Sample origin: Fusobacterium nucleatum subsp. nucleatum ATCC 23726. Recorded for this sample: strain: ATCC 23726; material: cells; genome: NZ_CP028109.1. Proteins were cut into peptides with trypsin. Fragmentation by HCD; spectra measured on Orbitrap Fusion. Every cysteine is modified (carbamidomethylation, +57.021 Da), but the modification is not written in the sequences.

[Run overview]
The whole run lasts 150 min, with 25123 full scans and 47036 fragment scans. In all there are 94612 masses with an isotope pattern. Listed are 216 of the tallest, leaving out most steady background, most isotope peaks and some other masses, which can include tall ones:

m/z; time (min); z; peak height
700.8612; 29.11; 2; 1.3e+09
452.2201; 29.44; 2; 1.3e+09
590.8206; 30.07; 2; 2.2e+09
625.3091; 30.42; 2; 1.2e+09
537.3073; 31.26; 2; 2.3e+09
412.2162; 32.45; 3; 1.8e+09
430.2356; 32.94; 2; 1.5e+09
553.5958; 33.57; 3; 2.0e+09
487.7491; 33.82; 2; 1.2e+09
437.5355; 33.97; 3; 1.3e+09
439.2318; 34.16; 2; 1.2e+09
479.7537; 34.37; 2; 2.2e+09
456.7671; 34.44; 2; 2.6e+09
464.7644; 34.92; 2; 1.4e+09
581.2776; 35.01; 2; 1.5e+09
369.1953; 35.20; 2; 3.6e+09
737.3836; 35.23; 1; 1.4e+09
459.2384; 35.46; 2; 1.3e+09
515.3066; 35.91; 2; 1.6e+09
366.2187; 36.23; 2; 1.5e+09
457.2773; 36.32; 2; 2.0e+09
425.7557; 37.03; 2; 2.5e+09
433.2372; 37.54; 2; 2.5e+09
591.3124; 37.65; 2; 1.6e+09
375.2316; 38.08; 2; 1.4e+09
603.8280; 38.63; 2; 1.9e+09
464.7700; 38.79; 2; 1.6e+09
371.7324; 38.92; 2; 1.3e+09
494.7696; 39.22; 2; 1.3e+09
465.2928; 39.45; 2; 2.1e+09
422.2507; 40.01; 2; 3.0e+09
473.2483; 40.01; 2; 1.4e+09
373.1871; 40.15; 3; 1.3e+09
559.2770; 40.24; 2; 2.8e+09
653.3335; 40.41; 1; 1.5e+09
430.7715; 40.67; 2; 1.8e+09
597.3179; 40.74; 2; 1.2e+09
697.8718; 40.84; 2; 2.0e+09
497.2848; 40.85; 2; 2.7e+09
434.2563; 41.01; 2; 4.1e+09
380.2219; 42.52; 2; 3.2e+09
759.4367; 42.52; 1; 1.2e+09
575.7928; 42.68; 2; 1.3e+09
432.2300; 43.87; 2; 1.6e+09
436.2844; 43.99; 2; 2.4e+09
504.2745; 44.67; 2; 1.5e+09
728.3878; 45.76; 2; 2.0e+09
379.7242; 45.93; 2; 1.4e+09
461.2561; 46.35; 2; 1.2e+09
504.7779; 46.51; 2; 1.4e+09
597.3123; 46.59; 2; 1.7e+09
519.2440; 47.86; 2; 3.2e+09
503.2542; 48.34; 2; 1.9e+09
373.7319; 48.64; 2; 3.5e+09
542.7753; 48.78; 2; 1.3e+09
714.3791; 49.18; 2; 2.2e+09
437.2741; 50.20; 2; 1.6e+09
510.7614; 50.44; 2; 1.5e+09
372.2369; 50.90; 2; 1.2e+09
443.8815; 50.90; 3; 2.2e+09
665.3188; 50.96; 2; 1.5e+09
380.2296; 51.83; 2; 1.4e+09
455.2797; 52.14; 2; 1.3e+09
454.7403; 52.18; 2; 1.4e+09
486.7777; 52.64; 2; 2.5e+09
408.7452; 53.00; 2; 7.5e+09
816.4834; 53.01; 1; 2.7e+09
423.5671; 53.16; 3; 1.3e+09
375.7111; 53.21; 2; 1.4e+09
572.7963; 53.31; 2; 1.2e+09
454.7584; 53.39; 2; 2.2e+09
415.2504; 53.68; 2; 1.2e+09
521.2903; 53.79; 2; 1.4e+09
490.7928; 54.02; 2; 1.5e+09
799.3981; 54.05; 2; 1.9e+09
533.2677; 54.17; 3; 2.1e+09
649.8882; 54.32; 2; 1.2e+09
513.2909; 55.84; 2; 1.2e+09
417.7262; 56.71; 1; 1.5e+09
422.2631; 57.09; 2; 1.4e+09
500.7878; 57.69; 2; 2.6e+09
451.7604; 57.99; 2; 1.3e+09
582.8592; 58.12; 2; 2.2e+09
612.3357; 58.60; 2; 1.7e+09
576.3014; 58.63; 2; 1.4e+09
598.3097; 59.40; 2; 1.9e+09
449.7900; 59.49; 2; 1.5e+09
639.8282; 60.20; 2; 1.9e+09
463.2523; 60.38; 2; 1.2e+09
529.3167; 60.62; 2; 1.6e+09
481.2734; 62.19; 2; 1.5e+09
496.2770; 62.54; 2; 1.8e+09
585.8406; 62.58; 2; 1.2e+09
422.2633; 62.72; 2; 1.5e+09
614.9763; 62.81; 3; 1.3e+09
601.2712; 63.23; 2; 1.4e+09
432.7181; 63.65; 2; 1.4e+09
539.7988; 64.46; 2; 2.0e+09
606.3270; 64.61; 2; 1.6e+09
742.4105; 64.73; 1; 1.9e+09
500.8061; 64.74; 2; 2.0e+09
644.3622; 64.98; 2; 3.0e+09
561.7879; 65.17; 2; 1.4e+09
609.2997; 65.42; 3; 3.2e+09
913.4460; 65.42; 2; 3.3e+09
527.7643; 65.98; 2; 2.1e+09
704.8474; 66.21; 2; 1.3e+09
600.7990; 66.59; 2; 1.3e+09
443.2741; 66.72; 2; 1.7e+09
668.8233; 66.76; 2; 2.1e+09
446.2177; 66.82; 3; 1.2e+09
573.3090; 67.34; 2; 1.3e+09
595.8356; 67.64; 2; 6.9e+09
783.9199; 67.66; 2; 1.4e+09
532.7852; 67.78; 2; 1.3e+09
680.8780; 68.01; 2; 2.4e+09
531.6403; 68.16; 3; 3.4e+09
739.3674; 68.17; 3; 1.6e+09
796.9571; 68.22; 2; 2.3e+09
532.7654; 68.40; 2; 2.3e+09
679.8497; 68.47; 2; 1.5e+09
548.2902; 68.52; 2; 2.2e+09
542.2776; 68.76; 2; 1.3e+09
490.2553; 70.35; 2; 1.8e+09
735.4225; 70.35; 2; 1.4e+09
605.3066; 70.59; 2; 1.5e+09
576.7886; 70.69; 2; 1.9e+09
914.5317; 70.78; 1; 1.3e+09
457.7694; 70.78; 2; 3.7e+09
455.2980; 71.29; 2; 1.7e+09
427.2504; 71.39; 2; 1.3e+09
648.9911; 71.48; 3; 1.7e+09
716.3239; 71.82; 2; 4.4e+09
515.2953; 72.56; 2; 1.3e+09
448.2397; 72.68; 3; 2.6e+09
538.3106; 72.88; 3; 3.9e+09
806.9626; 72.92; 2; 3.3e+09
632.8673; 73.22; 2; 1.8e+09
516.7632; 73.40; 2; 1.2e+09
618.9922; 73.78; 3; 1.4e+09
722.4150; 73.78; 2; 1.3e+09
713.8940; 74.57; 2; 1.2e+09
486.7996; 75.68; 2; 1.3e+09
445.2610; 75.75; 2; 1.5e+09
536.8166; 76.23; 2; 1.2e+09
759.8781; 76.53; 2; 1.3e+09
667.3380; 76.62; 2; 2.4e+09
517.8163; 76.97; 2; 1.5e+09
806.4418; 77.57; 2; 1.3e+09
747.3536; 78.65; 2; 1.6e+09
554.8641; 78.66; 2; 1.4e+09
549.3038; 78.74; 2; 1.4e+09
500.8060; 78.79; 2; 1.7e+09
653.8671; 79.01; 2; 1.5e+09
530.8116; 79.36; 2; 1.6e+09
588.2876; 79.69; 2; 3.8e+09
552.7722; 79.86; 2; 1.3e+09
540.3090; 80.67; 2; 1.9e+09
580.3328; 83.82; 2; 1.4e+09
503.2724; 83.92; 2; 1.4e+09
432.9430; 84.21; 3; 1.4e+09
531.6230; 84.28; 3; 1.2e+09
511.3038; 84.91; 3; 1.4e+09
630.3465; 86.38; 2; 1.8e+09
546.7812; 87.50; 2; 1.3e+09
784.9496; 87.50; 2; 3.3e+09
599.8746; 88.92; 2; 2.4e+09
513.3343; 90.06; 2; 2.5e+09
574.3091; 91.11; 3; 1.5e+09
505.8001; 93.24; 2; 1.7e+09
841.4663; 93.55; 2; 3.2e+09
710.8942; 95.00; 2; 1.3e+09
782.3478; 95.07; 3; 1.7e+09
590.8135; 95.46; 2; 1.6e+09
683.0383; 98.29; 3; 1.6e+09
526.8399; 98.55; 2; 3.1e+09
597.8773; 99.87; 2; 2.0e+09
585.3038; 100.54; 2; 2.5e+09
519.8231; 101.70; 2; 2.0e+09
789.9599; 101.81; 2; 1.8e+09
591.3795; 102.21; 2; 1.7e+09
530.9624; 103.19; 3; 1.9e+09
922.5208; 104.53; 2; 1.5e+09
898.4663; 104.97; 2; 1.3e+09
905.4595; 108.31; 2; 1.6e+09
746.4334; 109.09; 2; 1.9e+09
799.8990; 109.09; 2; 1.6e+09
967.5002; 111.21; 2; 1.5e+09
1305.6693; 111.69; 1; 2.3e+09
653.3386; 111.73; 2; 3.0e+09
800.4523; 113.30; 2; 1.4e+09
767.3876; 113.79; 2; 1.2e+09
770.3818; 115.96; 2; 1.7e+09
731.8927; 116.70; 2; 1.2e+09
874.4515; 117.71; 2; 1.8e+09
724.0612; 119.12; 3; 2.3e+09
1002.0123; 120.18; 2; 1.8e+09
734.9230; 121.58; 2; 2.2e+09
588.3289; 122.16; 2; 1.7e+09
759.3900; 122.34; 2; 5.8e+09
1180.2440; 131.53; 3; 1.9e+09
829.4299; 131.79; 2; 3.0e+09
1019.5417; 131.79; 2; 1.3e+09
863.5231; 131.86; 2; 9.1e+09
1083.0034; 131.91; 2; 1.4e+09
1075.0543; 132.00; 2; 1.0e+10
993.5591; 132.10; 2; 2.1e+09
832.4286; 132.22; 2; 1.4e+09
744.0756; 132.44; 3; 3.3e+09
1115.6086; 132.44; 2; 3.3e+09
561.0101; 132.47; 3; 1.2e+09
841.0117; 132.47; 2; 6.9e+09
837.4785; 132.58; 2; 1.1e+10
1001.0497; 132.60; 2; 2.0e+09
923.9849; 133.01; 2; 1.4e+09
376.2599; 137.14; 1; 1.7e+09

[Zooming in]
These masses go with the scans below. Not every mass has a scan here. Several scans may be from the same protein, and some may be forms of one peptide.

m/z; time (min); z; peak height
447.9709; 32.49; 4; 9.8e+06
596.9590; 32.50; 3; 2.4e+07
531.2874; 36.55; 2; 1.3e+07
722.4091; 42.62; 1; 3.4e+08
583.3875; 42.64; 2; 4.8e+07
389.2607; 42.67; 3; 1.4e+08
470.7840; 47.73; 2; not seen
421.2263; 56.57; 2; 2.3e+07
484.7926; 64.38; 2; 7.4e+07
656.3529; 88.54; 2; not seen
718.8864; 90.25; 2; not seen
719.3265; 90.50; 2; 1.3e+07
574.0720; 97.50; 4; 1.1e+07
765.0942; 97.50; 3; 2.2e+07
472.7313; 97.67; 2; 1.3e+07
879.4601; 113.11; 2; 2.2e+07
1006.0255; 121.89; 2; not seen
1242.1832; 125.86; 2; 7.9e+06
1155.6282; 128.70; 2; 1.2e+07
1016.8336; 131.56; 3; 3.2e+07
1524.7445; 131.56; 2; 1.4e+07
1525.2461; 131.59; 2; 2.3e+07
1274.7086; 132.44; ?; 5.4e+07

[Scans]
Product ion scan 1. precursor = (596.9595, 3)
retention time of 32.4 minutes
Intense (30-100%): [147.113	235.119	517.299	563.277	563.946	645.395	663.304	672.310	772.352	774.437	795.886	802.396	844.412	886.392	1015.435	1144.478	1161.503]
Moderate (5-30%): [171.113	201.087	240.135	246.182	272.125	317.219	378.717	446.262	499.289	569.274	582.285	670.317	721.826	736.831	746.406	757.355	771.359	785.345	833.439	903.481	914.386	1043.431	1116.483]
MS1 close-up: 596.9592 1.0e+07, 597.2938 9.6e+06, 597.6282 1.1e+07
Assignment: TPGREESEEEKAEAVK
Conf.: 0.99
Source protein: PTS system, N-acetylglucosamine-specific IIBC component (nagE, D5REM5)
Ion assignments:
y1 +K 147.11
y2 +V 246.18
y3 +A 317.22
y4 +E 446.26
y5 +A 517.30
y6 +K 645.40
y7 +E 774.44
y8 +E 903.48
y14++ 795.89
y15++ +P 844.41
y15+++ 563.28
b6 670.32
b7 +S 757.36
b8 +E 886.39
b9 +E 1015.44
b10 +E 1144.48
b12++ +KA 672.31
b13++ +E 736.83
b14++ +A 772.35
y5-H2O 499.29
y7-H2O++ 378.72
b12-H2O++ 663.30
a2 171.11
a10 1116.48
internal AE 201.09
internal AEA 272.13

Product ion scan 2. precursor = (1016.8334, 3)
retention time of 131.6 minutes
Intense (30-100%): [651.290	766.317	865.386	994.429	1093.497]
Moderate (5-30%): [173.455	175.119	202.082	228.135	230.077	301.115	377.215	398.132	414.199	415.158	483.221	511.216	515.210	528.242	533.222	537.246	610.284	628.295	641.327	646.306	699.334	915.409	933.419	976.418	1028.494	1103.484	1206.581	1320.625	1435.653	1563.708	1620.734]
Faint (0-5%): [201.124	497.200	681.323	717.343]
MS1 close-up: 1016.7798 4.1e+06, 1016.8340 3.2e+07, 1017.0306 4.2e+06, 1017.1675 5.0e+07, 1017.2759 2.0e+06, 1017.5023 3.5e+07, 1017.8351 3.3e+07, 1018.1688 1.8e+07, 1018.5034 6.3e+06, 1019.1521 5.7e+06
Assignment: TTNSELAESLVGLLGGADNIVEVDNCTTR
Conf.: 0.99
Source protein: PTS system, N-acetylglucosamine-specific IIBC component (nagE, D5REM5)
Ion assignments:
y1 +R 175.12
y3 +TT 377.22
y4 +C 537.25
y5 +N 651.29
y6 +D 766.32
y7 +V 865.39
y8 +E 994.43
y9 +V 1093.50
y10 +I 1206.58
y11 +N 1320.63
y12 +D 1435.65
y14 +GA 1563.71
y15 +G 1620.73
b5 533.22
b6 +L 646.31
b7 +A 717.34
b9 +ES 933.42
y8-H2O 976.42
b5-H2O 515.21
b6-H2O 628.30
b7-H2O 699.33
b9-H2O 915.41
b10-H2O 1028.49
internal SL 201.12
internal NS 202.08
internal NI 228.14
internal DN 230.08
internal ADN 301.12
internal ADNI 414.20

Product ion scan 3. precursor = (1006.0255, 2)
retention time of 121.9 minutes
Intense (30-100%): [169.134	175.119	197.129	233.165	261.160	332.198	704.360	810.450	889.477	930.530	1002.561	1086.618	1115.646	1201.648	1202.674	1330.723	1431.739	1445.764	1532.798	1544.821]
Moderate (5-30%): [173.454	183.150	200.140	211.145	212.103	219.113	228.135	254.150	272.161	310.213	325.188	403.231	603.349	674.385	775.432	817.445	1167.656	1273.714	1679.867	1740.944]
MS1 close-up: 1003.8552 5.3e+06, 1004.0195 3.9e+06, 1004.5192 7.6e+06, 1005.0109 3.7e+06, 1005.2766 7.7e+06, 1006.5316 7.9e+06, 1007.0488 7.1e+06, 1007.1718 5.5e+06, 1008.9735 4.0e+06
Assignment: IFAFSN(+0.98)GASILNTASIIDR
Conf.: 0.99
Source protein: Heptosyltransferase (HMPREF0397_2063, D5RFS8)
Ion assignments:
y1 +R 175.12
y3 +ID 403.23
y5 +SI 603.35
y6 +A 674.39
y7 +T 775.43
y8 +N 889.48
y9 +L 1002.56
y10 +I 1115.65
y11 +S 1202.67
y12 +A 1273.71
y14 +N(+0.98)G 1445.76
y15 +S 1532.80
y16 +F 1679.87
b2 +IF 261.16
b3 +A 332.20
a2 233.17
internal LN-CO 200.14
internal FA 219.11
internal LN 228.14
internal ASI-H2O 254.15
internal ASI 272.16

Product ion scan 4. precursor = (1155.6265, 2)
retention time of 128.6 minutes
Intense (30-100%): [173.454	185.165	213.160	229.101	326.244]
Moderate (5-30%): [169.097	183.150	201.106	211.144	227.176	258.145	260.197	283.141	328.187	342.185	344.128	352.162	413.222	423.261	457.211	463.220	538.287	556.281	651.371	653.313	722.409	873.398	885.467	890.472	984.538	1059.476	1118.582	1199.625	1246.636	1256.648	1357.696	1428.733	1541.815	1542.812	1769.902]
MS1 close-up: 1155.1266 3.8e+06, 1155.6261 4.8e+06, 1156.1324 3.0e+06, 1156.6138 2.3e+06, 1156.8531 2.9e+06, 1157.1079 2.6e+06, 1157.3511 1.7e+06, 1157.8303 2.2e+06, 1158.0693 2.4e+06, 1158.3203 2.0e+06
Assignment: unassigned
Some peaks fit a peptide that may have been co-isolated: VILVDPMLATGGSAVYAIDYLK/2 at m/z 1155.13, with b2 213.16, y2 260.20, b3 326.24, y3 423.26, y4 538.29, y5 651.37, y6 722.41, y7 885.47, y8 984.54, y11 1199.63, y12 1256.65, y13 1357.70, y14 1428.73, y15 1541.82

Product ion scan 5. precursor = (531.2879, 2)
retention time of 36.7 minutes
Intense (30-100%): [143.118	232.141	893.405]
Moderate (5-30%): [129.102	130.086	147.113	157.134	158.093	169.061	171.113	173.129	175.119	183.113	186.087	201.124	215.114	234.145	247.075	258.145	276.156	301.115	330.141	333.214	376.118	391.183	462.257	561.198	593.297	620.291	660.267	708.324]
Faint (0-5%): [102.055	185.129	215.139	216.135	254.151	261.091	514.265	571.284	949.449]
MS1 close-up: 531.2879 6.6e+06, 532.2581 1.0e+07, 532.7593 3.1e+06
Assignment: no reliable match

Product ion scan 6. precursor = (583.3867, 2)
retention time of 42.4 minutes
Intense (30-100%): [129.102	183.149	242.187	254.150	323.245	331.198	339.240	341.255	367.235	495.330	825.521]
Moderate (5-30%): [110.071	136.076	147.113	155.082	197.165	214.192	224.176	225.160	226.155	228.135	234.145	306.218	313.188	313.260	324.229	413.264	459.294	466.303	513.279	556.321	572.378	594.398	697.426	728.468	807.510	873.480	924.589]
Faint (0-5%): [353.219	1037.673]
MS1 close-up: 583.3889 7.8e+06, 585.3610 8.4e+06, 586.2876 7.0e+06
Assignment: KLVPGVLKPSK
Conf.: 0.99
Source protein: PTS system, N-acetylglucosamine-specific IIBC component (nagE, D5REM5)
Ion assignments:
y1 +K 147.11
y2 +S 234.15
y3 +P 331.20
y4 +K 459.29
y5 +L 572.38
y7 +GV 728.47
y8 +P 825.52
y8++ 413.26
y9 +V 924.59
y10 +L 1037.67
b2 +KL 242.19
b3 +V 341.26
b5 +PG 495.33
b6 +V 594.40
y1-H2O 129.10
y3-H2O 313.19
y8-H2O 807.51
b2-H2O 224.18
b2-NH3 225.16
b3-H2O 323.25
b3-NH3 324.23
a2 214.19
a3 313.26
internal PG 155.08
internal KP 226.16
internal VPG 254.15
internal LKP 339.24
internal VPGV 353.22
internal LVPG 367.24

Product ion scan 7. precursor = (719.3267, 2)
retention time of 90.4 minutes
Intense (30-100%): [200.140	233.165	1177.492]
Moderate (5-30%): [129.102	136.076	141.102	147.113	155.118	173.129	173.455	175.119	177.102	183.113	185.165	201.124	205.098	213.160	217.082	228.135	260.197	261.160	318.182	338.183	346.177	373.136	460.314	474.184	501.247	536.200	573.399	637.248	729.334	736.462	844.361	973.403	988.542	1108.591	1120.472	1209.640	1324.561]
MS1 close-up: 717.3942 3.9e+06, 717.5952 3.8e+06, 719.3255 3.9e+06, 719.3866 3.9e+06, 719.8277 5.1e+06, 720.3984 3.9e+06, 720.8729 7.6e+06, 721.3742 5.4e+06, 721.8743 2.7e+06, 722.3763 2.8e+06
Assignment: LFGFEDNNYYR
Conf.: 0.99
Source protein: DUF1788 domain-containing protein (HMPREF0397_1324, D5RDN9)
Ion assignments:
y1 +R 175.12
y2 +Y 338.18
y3 +Y 501.25
y5 +NN 729.33
y6 +D 844.36
y7 +E 973.40
y8 +F 1120.47
y9 +G 1177.49
y10 +F 1324.56
b2 +LF 261.16
b3 +G 318.18
a2 233.17
internal FG-CO 177.10
internal FG 205.10
Y immonium 136.08
Probably mixed in: NITDEQYISILK/2 at m/z 718.89, with y1 147.11, b2 228.14, y2 260.20, y4 460.31, y5 573.40, y6 736.46, y9 1108.59, y10 1209.64

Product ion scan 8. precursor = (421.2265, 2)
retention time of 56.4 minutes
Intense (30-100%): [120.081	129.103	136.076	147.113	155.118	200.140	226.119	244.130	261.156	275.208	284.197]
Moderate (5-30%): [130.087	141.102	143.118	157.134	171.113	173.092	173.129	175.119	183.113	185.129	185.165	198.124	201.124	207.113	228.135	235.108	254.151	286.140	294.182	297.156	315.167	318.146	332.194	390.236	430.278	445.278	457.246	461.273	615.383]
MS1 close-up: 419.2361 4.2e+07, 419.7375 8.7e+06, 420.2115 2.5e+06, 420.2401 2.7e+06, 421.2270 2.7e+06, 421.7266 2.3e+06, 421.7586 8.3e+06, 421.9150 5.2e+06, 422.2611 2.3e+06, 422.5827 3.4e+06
Assignment: VADVYFK
Conf.: 0.98
Source protein: Heptosyltransferase (HMPREF0397_2063, D5RFS8)
Ion assignments:
y1 +K 147.11
y2 +F 294.18
y3 +Y 457.25
b2 +VA 171.11
b3 +D 286.14
y1-H2O 129.10
y1-NH3 130.09
a2 143.12
F immonium 120.08
Y immonium 136.08

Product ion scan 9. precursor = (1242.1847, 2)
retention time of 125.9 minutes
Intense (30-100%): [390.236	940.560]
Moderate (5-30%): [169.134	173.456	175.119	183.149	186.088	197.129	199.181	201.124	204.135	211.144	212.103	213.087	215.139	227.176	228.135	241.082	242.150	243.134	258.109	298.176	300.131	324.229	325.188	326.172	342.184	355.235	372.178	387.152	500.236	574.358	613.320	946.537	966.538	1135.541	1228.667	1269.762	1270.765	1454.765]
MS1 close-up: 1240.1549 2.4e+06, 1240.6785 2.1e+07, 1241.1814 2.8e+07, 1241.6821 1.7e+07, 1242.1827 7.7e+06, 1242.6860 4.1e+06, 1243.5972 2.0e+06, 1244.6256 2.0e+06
Assignment: no peptide assigned

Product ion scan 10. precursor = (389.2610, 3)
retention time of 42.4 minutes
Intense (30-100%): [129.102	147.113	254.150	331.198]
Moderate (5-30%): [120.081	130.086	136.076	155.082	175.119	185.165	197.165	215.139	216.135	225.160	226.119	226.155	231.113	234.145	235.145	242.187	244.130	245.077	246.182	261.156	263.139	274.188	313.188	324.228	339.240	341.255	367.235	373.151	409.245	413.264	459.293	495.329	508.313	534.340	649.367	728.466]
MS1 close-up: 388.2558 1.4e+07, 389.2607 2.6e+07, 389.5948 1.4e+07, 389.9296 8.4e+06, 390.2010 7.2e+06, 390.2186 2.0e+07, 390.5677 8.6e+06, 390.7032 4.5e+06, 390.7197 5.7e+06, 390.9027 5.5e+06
Same neutral mass as scan 6, at another charge and at about the same time. Recurring here: scan 6's b3, b5, y1, y2, y3, y4, y7 and y8++.
Assignment: KLVPGVLKPSK
Conf.: 0.99
Source protein: PTS system, N-acetylglucosamine-specific IIBC component (nagE, D5REM5)
Ion assignments:
y1 +K 147.11
y2 +S 234.15
y3 +P 331.20
y4 +K 459.29
y7 +GVL 728.47
y8++ +P 413.26
b2 +KL 242.19
b3 +V 341.26
b5 +PG 495.33
y1-H2O 129.10
y1-NH3 130.09
y2-H2O 216.14
y3-H2O 313.19
b2-NH3 225.16
b3-NH3 324.23
internal VPG 254.15
internal LKP 339.24
internal LVPG 367.24

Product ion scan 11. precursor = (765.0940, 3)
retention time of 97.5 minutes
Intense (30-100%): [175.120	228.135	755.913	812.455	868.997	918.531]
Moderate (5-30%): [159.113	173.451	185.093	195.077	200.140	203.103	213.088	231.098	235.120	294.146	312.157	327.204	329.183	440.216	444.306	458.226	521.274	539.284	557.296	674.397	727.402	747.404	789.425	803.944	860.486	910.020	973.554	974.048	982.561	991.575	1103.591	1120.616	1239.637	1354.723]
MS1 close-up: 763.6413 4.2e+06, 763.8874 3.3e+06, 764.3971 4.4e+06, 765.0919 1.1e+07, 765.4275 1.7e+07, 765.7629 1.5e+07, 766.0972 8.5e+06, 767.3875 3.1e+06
Assignment: ETVQVIIGPHVEFVATELRR
Conf.: 0.99
Source protein: PTS system, N-acetylglucosamine-specific IIBC component (nagE, D5REM5)
Ion assignments:
y1 +R 175.12
y3 +LR 444.31
y5 +TE 674.40
y8 +FVA 991.58
y9 +E 1120.62
y12++ +PHV 727.40
y13++ +G 755.91
y14++ +I 812.46
y15++ +I 869.00
y16++ +V 918.53
y17++ +Q 982.56
b2 +ET 231.10
b4 +VQ 458.23
b5 +V 557.30
y8-H2O 973.55
y9-NH3 1103.59
y13-NH3++ 747.40
y14-NH3++ 803.94
y15-NH3++ 860.49
y16-NH3++ 910.02
y17-NH3++ 974.05
b2-H2O 213.09
b3-H2O 312.16
b4-H2O 440.22
b5-H2O 539.28
a2 203.10
internal VQ-CO 200.14
internal VQ 228.14
internal PH 235.12
internal VQV 327.20
internal TVQ 329.18

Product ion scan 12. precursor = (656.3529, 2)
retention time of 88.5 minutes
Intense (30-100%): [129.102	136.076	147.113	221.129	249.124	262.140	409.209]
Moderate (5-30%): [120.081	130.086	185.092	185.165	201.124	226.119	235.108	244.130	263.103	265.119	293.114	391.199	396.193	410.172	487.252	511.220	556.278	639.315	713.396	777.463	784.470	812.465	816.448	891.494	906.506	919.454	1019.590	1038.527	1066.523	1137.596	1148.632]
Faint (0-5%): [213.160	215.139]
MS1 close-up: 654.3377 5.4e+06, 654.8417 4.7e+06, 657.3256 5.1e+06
Assignment: YELEIRDFVK
Conf.: 0.99
Source protein: DUF1788 domain-containing protein (HMPREF0397_1324, D5RDN9)
Ion assignments:
y1 +K 147.11
y6 777.46
y7 +E 906.51
y8 +L 1019.59
y9 +E 1148.63
b2 +YE 293.11
b7 919.45
b8 +F 1066.52
y1-H2O 129.10
y1-NH3 130.09
a2 265.12
a8 1038.53
F immonium 120.08
Y immonium 136.08

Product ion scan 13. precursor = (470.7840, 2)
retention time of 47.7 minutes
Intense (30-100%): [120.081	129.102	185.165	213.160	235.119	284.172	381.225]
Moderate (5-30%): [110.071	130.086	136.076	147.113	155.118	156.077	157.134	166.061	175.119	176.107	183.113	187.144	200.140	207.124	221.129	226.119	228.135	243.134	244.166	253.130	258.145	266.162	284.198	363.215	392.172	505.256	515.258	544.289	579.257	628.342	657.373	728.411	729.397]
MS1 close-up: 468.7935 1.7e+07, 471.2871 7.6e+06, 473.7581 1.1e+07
Assignment: IVAIYPHK
Conf.: 0.99
Source protein: Heptosyltransferase (HMPREF0397_2063, D5RFS8)
Ion assignments:
y1 +K 147.11
y2 +H 284.17
y3 +P 381.23
y4 +Y 544.29
y5 +I 657.37
y6 +A 728.41
b2 +IV 213.16
b3 +A 284.20
y1-H2O 129.10
y1-NH3 130.09
y2-H2O 266.16
y3-H2O 363.22
a2 185.17
internal PH-CO 207.12
internal PH 235.12
H immonium 110.07
Y immonium 136.08

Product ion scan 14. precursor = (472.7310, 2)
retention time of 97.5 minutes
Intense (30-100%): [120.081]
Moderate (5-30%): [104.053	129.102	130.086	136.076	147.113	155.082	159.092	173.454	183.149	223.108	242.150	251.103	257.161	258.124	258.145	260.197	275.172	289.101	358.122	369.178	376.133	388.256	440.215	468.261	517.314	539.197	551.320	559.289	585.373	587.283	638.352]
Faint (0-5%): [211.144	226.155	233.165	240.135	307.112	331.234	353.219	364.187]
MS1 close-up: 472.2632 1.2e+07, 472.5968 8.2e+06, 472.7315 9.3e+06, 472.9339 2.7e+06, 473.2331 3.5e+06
Assignment: (+42.01)-M(+15.99)FGYLQK
Conf.: 0.80
Source protein: a variant or close relative of PTS system, N-acetylglucosamine-specific IIBC component (nagE, D5REM5), if the peptide is right
Ion assignments:
y1 +K 147.11
y2 +Q 275.17
y3 +L 388.26
y4 +Y 551.32
y1-H2O 129.10
y1-NH3 130.09
y2-H2O 257.16
y2-NH3 258.15
b3-H2O 376.13
b4-H2O 539.20
internal LQ 242.15
M immonium 104.05
F immonium 120.08
Y immonium 136.08

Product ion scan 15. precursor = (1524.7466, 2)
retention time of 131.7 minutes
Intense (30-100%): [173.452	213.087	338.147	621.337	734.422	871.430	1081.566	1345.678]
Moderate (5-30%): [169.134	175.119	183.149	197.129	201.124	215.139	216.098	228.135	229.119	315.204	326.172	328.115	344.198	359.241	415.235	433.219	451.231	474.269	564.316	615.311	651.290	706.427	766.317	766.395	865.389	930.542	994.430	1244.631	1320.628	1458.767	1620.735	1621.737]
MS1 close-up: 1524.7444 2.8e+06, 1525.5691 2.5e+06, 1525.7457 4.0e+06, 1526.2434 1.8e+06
The same neutral mass as scan 2, in a different charge state and at about the same time. Recurring here: scan 2's y1, y5, y6, y7, y8, y11 and y15.
Assignment: TTNSELAESLVGLLGGADNIVEVDNCTTR
Conf.: 0.90
Source protein: PTS system, N-acetylglucosamine-specific IIBC component (nagE, D5REM5)
Ion assignments:
y1 +R 175.12
y5 651.29
y6 +D 766.32
y7 +V 865.39
y8 +E 994.43
y11 +NIV 1320.63
y15 1620.74
y15 13C 1621.74

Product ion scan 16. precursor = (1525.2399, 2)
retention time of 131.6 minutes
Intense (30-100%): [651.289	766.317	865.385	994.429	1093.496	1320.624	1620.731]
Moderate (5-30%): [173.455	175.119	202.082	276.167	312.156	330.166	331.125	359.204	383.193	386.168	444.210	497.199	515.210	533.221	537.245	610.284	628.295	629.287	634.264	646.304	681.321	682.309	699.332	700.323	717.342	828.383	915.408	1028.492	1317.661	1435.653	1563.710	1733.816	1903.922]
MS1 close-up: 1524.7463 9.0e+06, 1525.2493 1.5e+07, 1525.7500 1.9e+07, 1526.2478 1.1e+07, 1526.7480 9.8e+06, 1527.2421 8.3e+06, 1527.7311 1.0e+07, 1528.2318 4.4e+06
Assignment: TTNSELAESLVGLLGGADNIVEVDNCTTR at M+1
Conf.: 0.99
Source protein: PTS system, N-acetylglucosamine-specific IIBC component (nagE, D5REM5)
Ion assignments:
y1 +R 175.12
y2 +T 276.17
y4 +CT 537.25
y5 +N 651.29
y6 +D 766.32
y7 +V 865.39
y8 +E 994.43
y9 +V 1093.50
y11 +NI 1320.62
y12 +D 1435.65
y14 +GA 1563.71
y15 +G 1620.73
y16 +L 1733.82
y18 +GL 1903.92
b5 533.22
b6 +L 646.30
b7 +A 717.34
y3-H2O 359.20
y5-NH3 634.26
b4-H2O 386.17
b5-H2O 515.21
b6-H2O 628.30
b7-H2O 699.33
b7-NH3 700.32
b9-H2O 915.41
b10-H2O 1028.49
internal NS 202.08
internal SEL-H2O 312.16
internal SEL 330.17
internal NSE 331.13
internal NSEL 444.21

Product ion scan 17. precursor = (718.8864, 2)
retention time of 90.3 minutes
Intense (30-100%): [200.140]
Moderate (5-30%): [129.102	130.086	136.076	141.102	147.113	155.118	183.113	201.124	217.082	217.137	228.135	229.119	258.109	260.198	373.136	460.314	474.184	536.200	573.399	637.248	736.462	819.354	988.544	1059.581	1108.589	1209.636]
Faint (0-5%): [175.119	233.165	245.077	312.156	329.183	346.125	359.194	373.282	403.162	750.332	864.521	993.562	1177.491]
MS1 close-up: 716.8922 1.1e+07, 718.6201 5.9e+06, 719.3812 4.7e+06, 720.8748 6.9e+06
Assignment: NITDEQYISILK
Conf.: 0.99
Source protein: Heptosyltransferase (HMPREF0397_2063, D5RFS8)
Ion assignments:
y1 +K 147.11
y2 +L 260.20
y3 +I 373.28
y4 +S 460.31
y5 +I 573.40
y6 +Y 736.46
y7 +Q 864.52
y8 +E 993.56
y9 +D 1108.59
y10 +T 1209.64
b2 +NI 228.14
b3 +T 329.18
y1-H2O 129.10
y1-NH3 130.09
b3-NH3 312.16
a2 200.14
internal IS-H2O 183.11
internal IS 201.12
internal TD 217.08
internal DE 245.08
internal EQ 258.11
internal TDE 346.13
internal DEQ 373.14
internal TDEQ 474.18
internal DEQY 536.20
Y immonium 136.08

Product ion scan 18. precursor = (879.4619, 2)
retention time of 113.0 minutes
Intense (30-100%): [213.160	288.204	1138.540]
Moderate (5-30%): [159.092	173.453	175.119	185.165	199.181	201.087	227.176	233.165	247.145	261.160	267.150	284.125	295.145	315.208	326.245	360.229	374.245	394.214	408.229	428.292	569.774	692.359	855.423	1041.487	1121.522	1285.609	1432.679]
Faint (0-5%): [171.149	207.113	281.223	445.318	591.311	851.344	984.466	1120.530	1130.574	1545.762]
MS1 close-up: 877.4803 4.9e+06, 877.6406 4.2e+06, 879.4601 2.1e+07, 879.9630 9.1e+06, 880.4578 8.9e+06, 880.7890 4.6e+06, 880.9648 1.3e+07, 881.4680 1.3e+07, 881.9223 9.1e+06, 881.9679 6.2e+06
Assignment: VLLFFPGEYTSTDLR
Conf.: 0.99
Source protein: DUF1788 domain-containing protein (HMPREF0397_1324, D5RDN9)
Ion assignments:
y1 +R 175.12
y2 +L 288.20
y5 +STD 591.31
y6 +T 692.36
y7 +Y 855.42
y8 +E 984.47
y9 +G 1041.49
y10 +P 1138.54
y10++ 569.77
y11 +F 1285.61
y12 +F 1432.68
y13 +L 1545.76
b2 +VL 213.16
b3 +L 326.25
y10-H2O 1120.53
y10-NH3 1121.52
a2 185.17
internal LL-CO 199.18
internal LL 227.18
internal LF-CO 233.17
internal LF 261.16
internal FF-CO 267.15
internal PGE 284.13
internal FF 295.15
internal LLF 374.25
internal LFF 408.23

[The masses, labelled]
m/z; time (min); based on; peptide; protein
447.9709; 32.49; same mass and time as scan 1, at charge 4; TPGREESEEEKAEAVK; nagE
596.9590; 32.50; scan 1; TPGREESEEEKAEAVK; nagE
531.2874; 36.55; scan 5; unassigned; -
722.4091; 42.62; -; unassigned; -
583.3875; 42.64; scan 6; KLVPGVLKPSK; nagE
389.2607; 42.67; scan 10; KLVPGVLKPSK; nagE
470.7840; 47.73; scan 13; IVAIYPHK; Heptosyltransferase (D5RFS8)
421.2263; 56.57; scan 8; VADVYFK; Heptosyltransferase (D5RFS8)
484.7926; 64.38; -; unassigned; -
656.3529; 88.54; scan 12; YELEIRDFVK; DUF1788 domain-containing protein (D5RDN9)
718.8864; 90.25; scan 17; NITDEQYISILK; Heptosyltransferase (D5RFS8)
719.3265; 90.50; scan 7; LFGFEDNNYYR; DUF1788 domain-containing protein (D5RDN9)
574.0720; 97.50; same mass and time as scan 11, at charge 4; ETVQVIIGPHVEFVATELRR; nagE
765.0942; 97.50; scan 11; ETVQVIIGPHVEFVATELRR; nagE
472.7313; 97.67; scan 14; (+42.01)-M(+15.99)FGYLQK (uncertain); a variant or close relative of nagE, if the peptide is right
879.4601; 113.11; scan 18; VLLFFPGEYTSTDLR; DUF1788 domain-containing protein (D5RDN9)
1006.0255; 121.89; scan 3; IFAFSN(+0.98)GASILNTASIIDR; Heptosyltransferase (D5RFS8)
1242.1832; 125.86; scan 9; unassigned; -
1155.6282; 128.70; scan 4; unassigned; -
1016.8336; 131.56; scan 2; TTNSELAESLVGLLGGADNIVEVDNCTTR; nagE
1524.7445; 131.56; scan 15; TTNSELAESLVGLLGGADNIVEVDNCTTR; nagE
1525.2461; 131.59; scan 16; TTNSELAESLVGLLGGADNIVEVDNCTTR at M+1; nagE
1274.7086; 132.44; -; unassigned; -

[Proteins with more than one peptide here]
- Scans 1, 2, 6, 10, 11, 15 and 16: 4 peptides of PTS system, N-acetylglucosamine-specific IIBC component (nagE, D5REM5). These scans cover residues 391-406, 409-437 and 455-485 of its 489 residues. Scan 14 may belong here too.
- Scans 3, 8, 13 and 17: 4 peptides of Heptosyltransferase (HMPREF0397_2063, D5RFS8). These scans cover residues 164-170, 191-202, 237-255 and 277-284 of its 339 residues.
- Scans 7, 12 and 18: 3 peptides of DUF1788 domain-containing protein (HMPREF0397_1324, D5RDN9). These scans cover residues 42-51 and 157-182 of its 186 residues.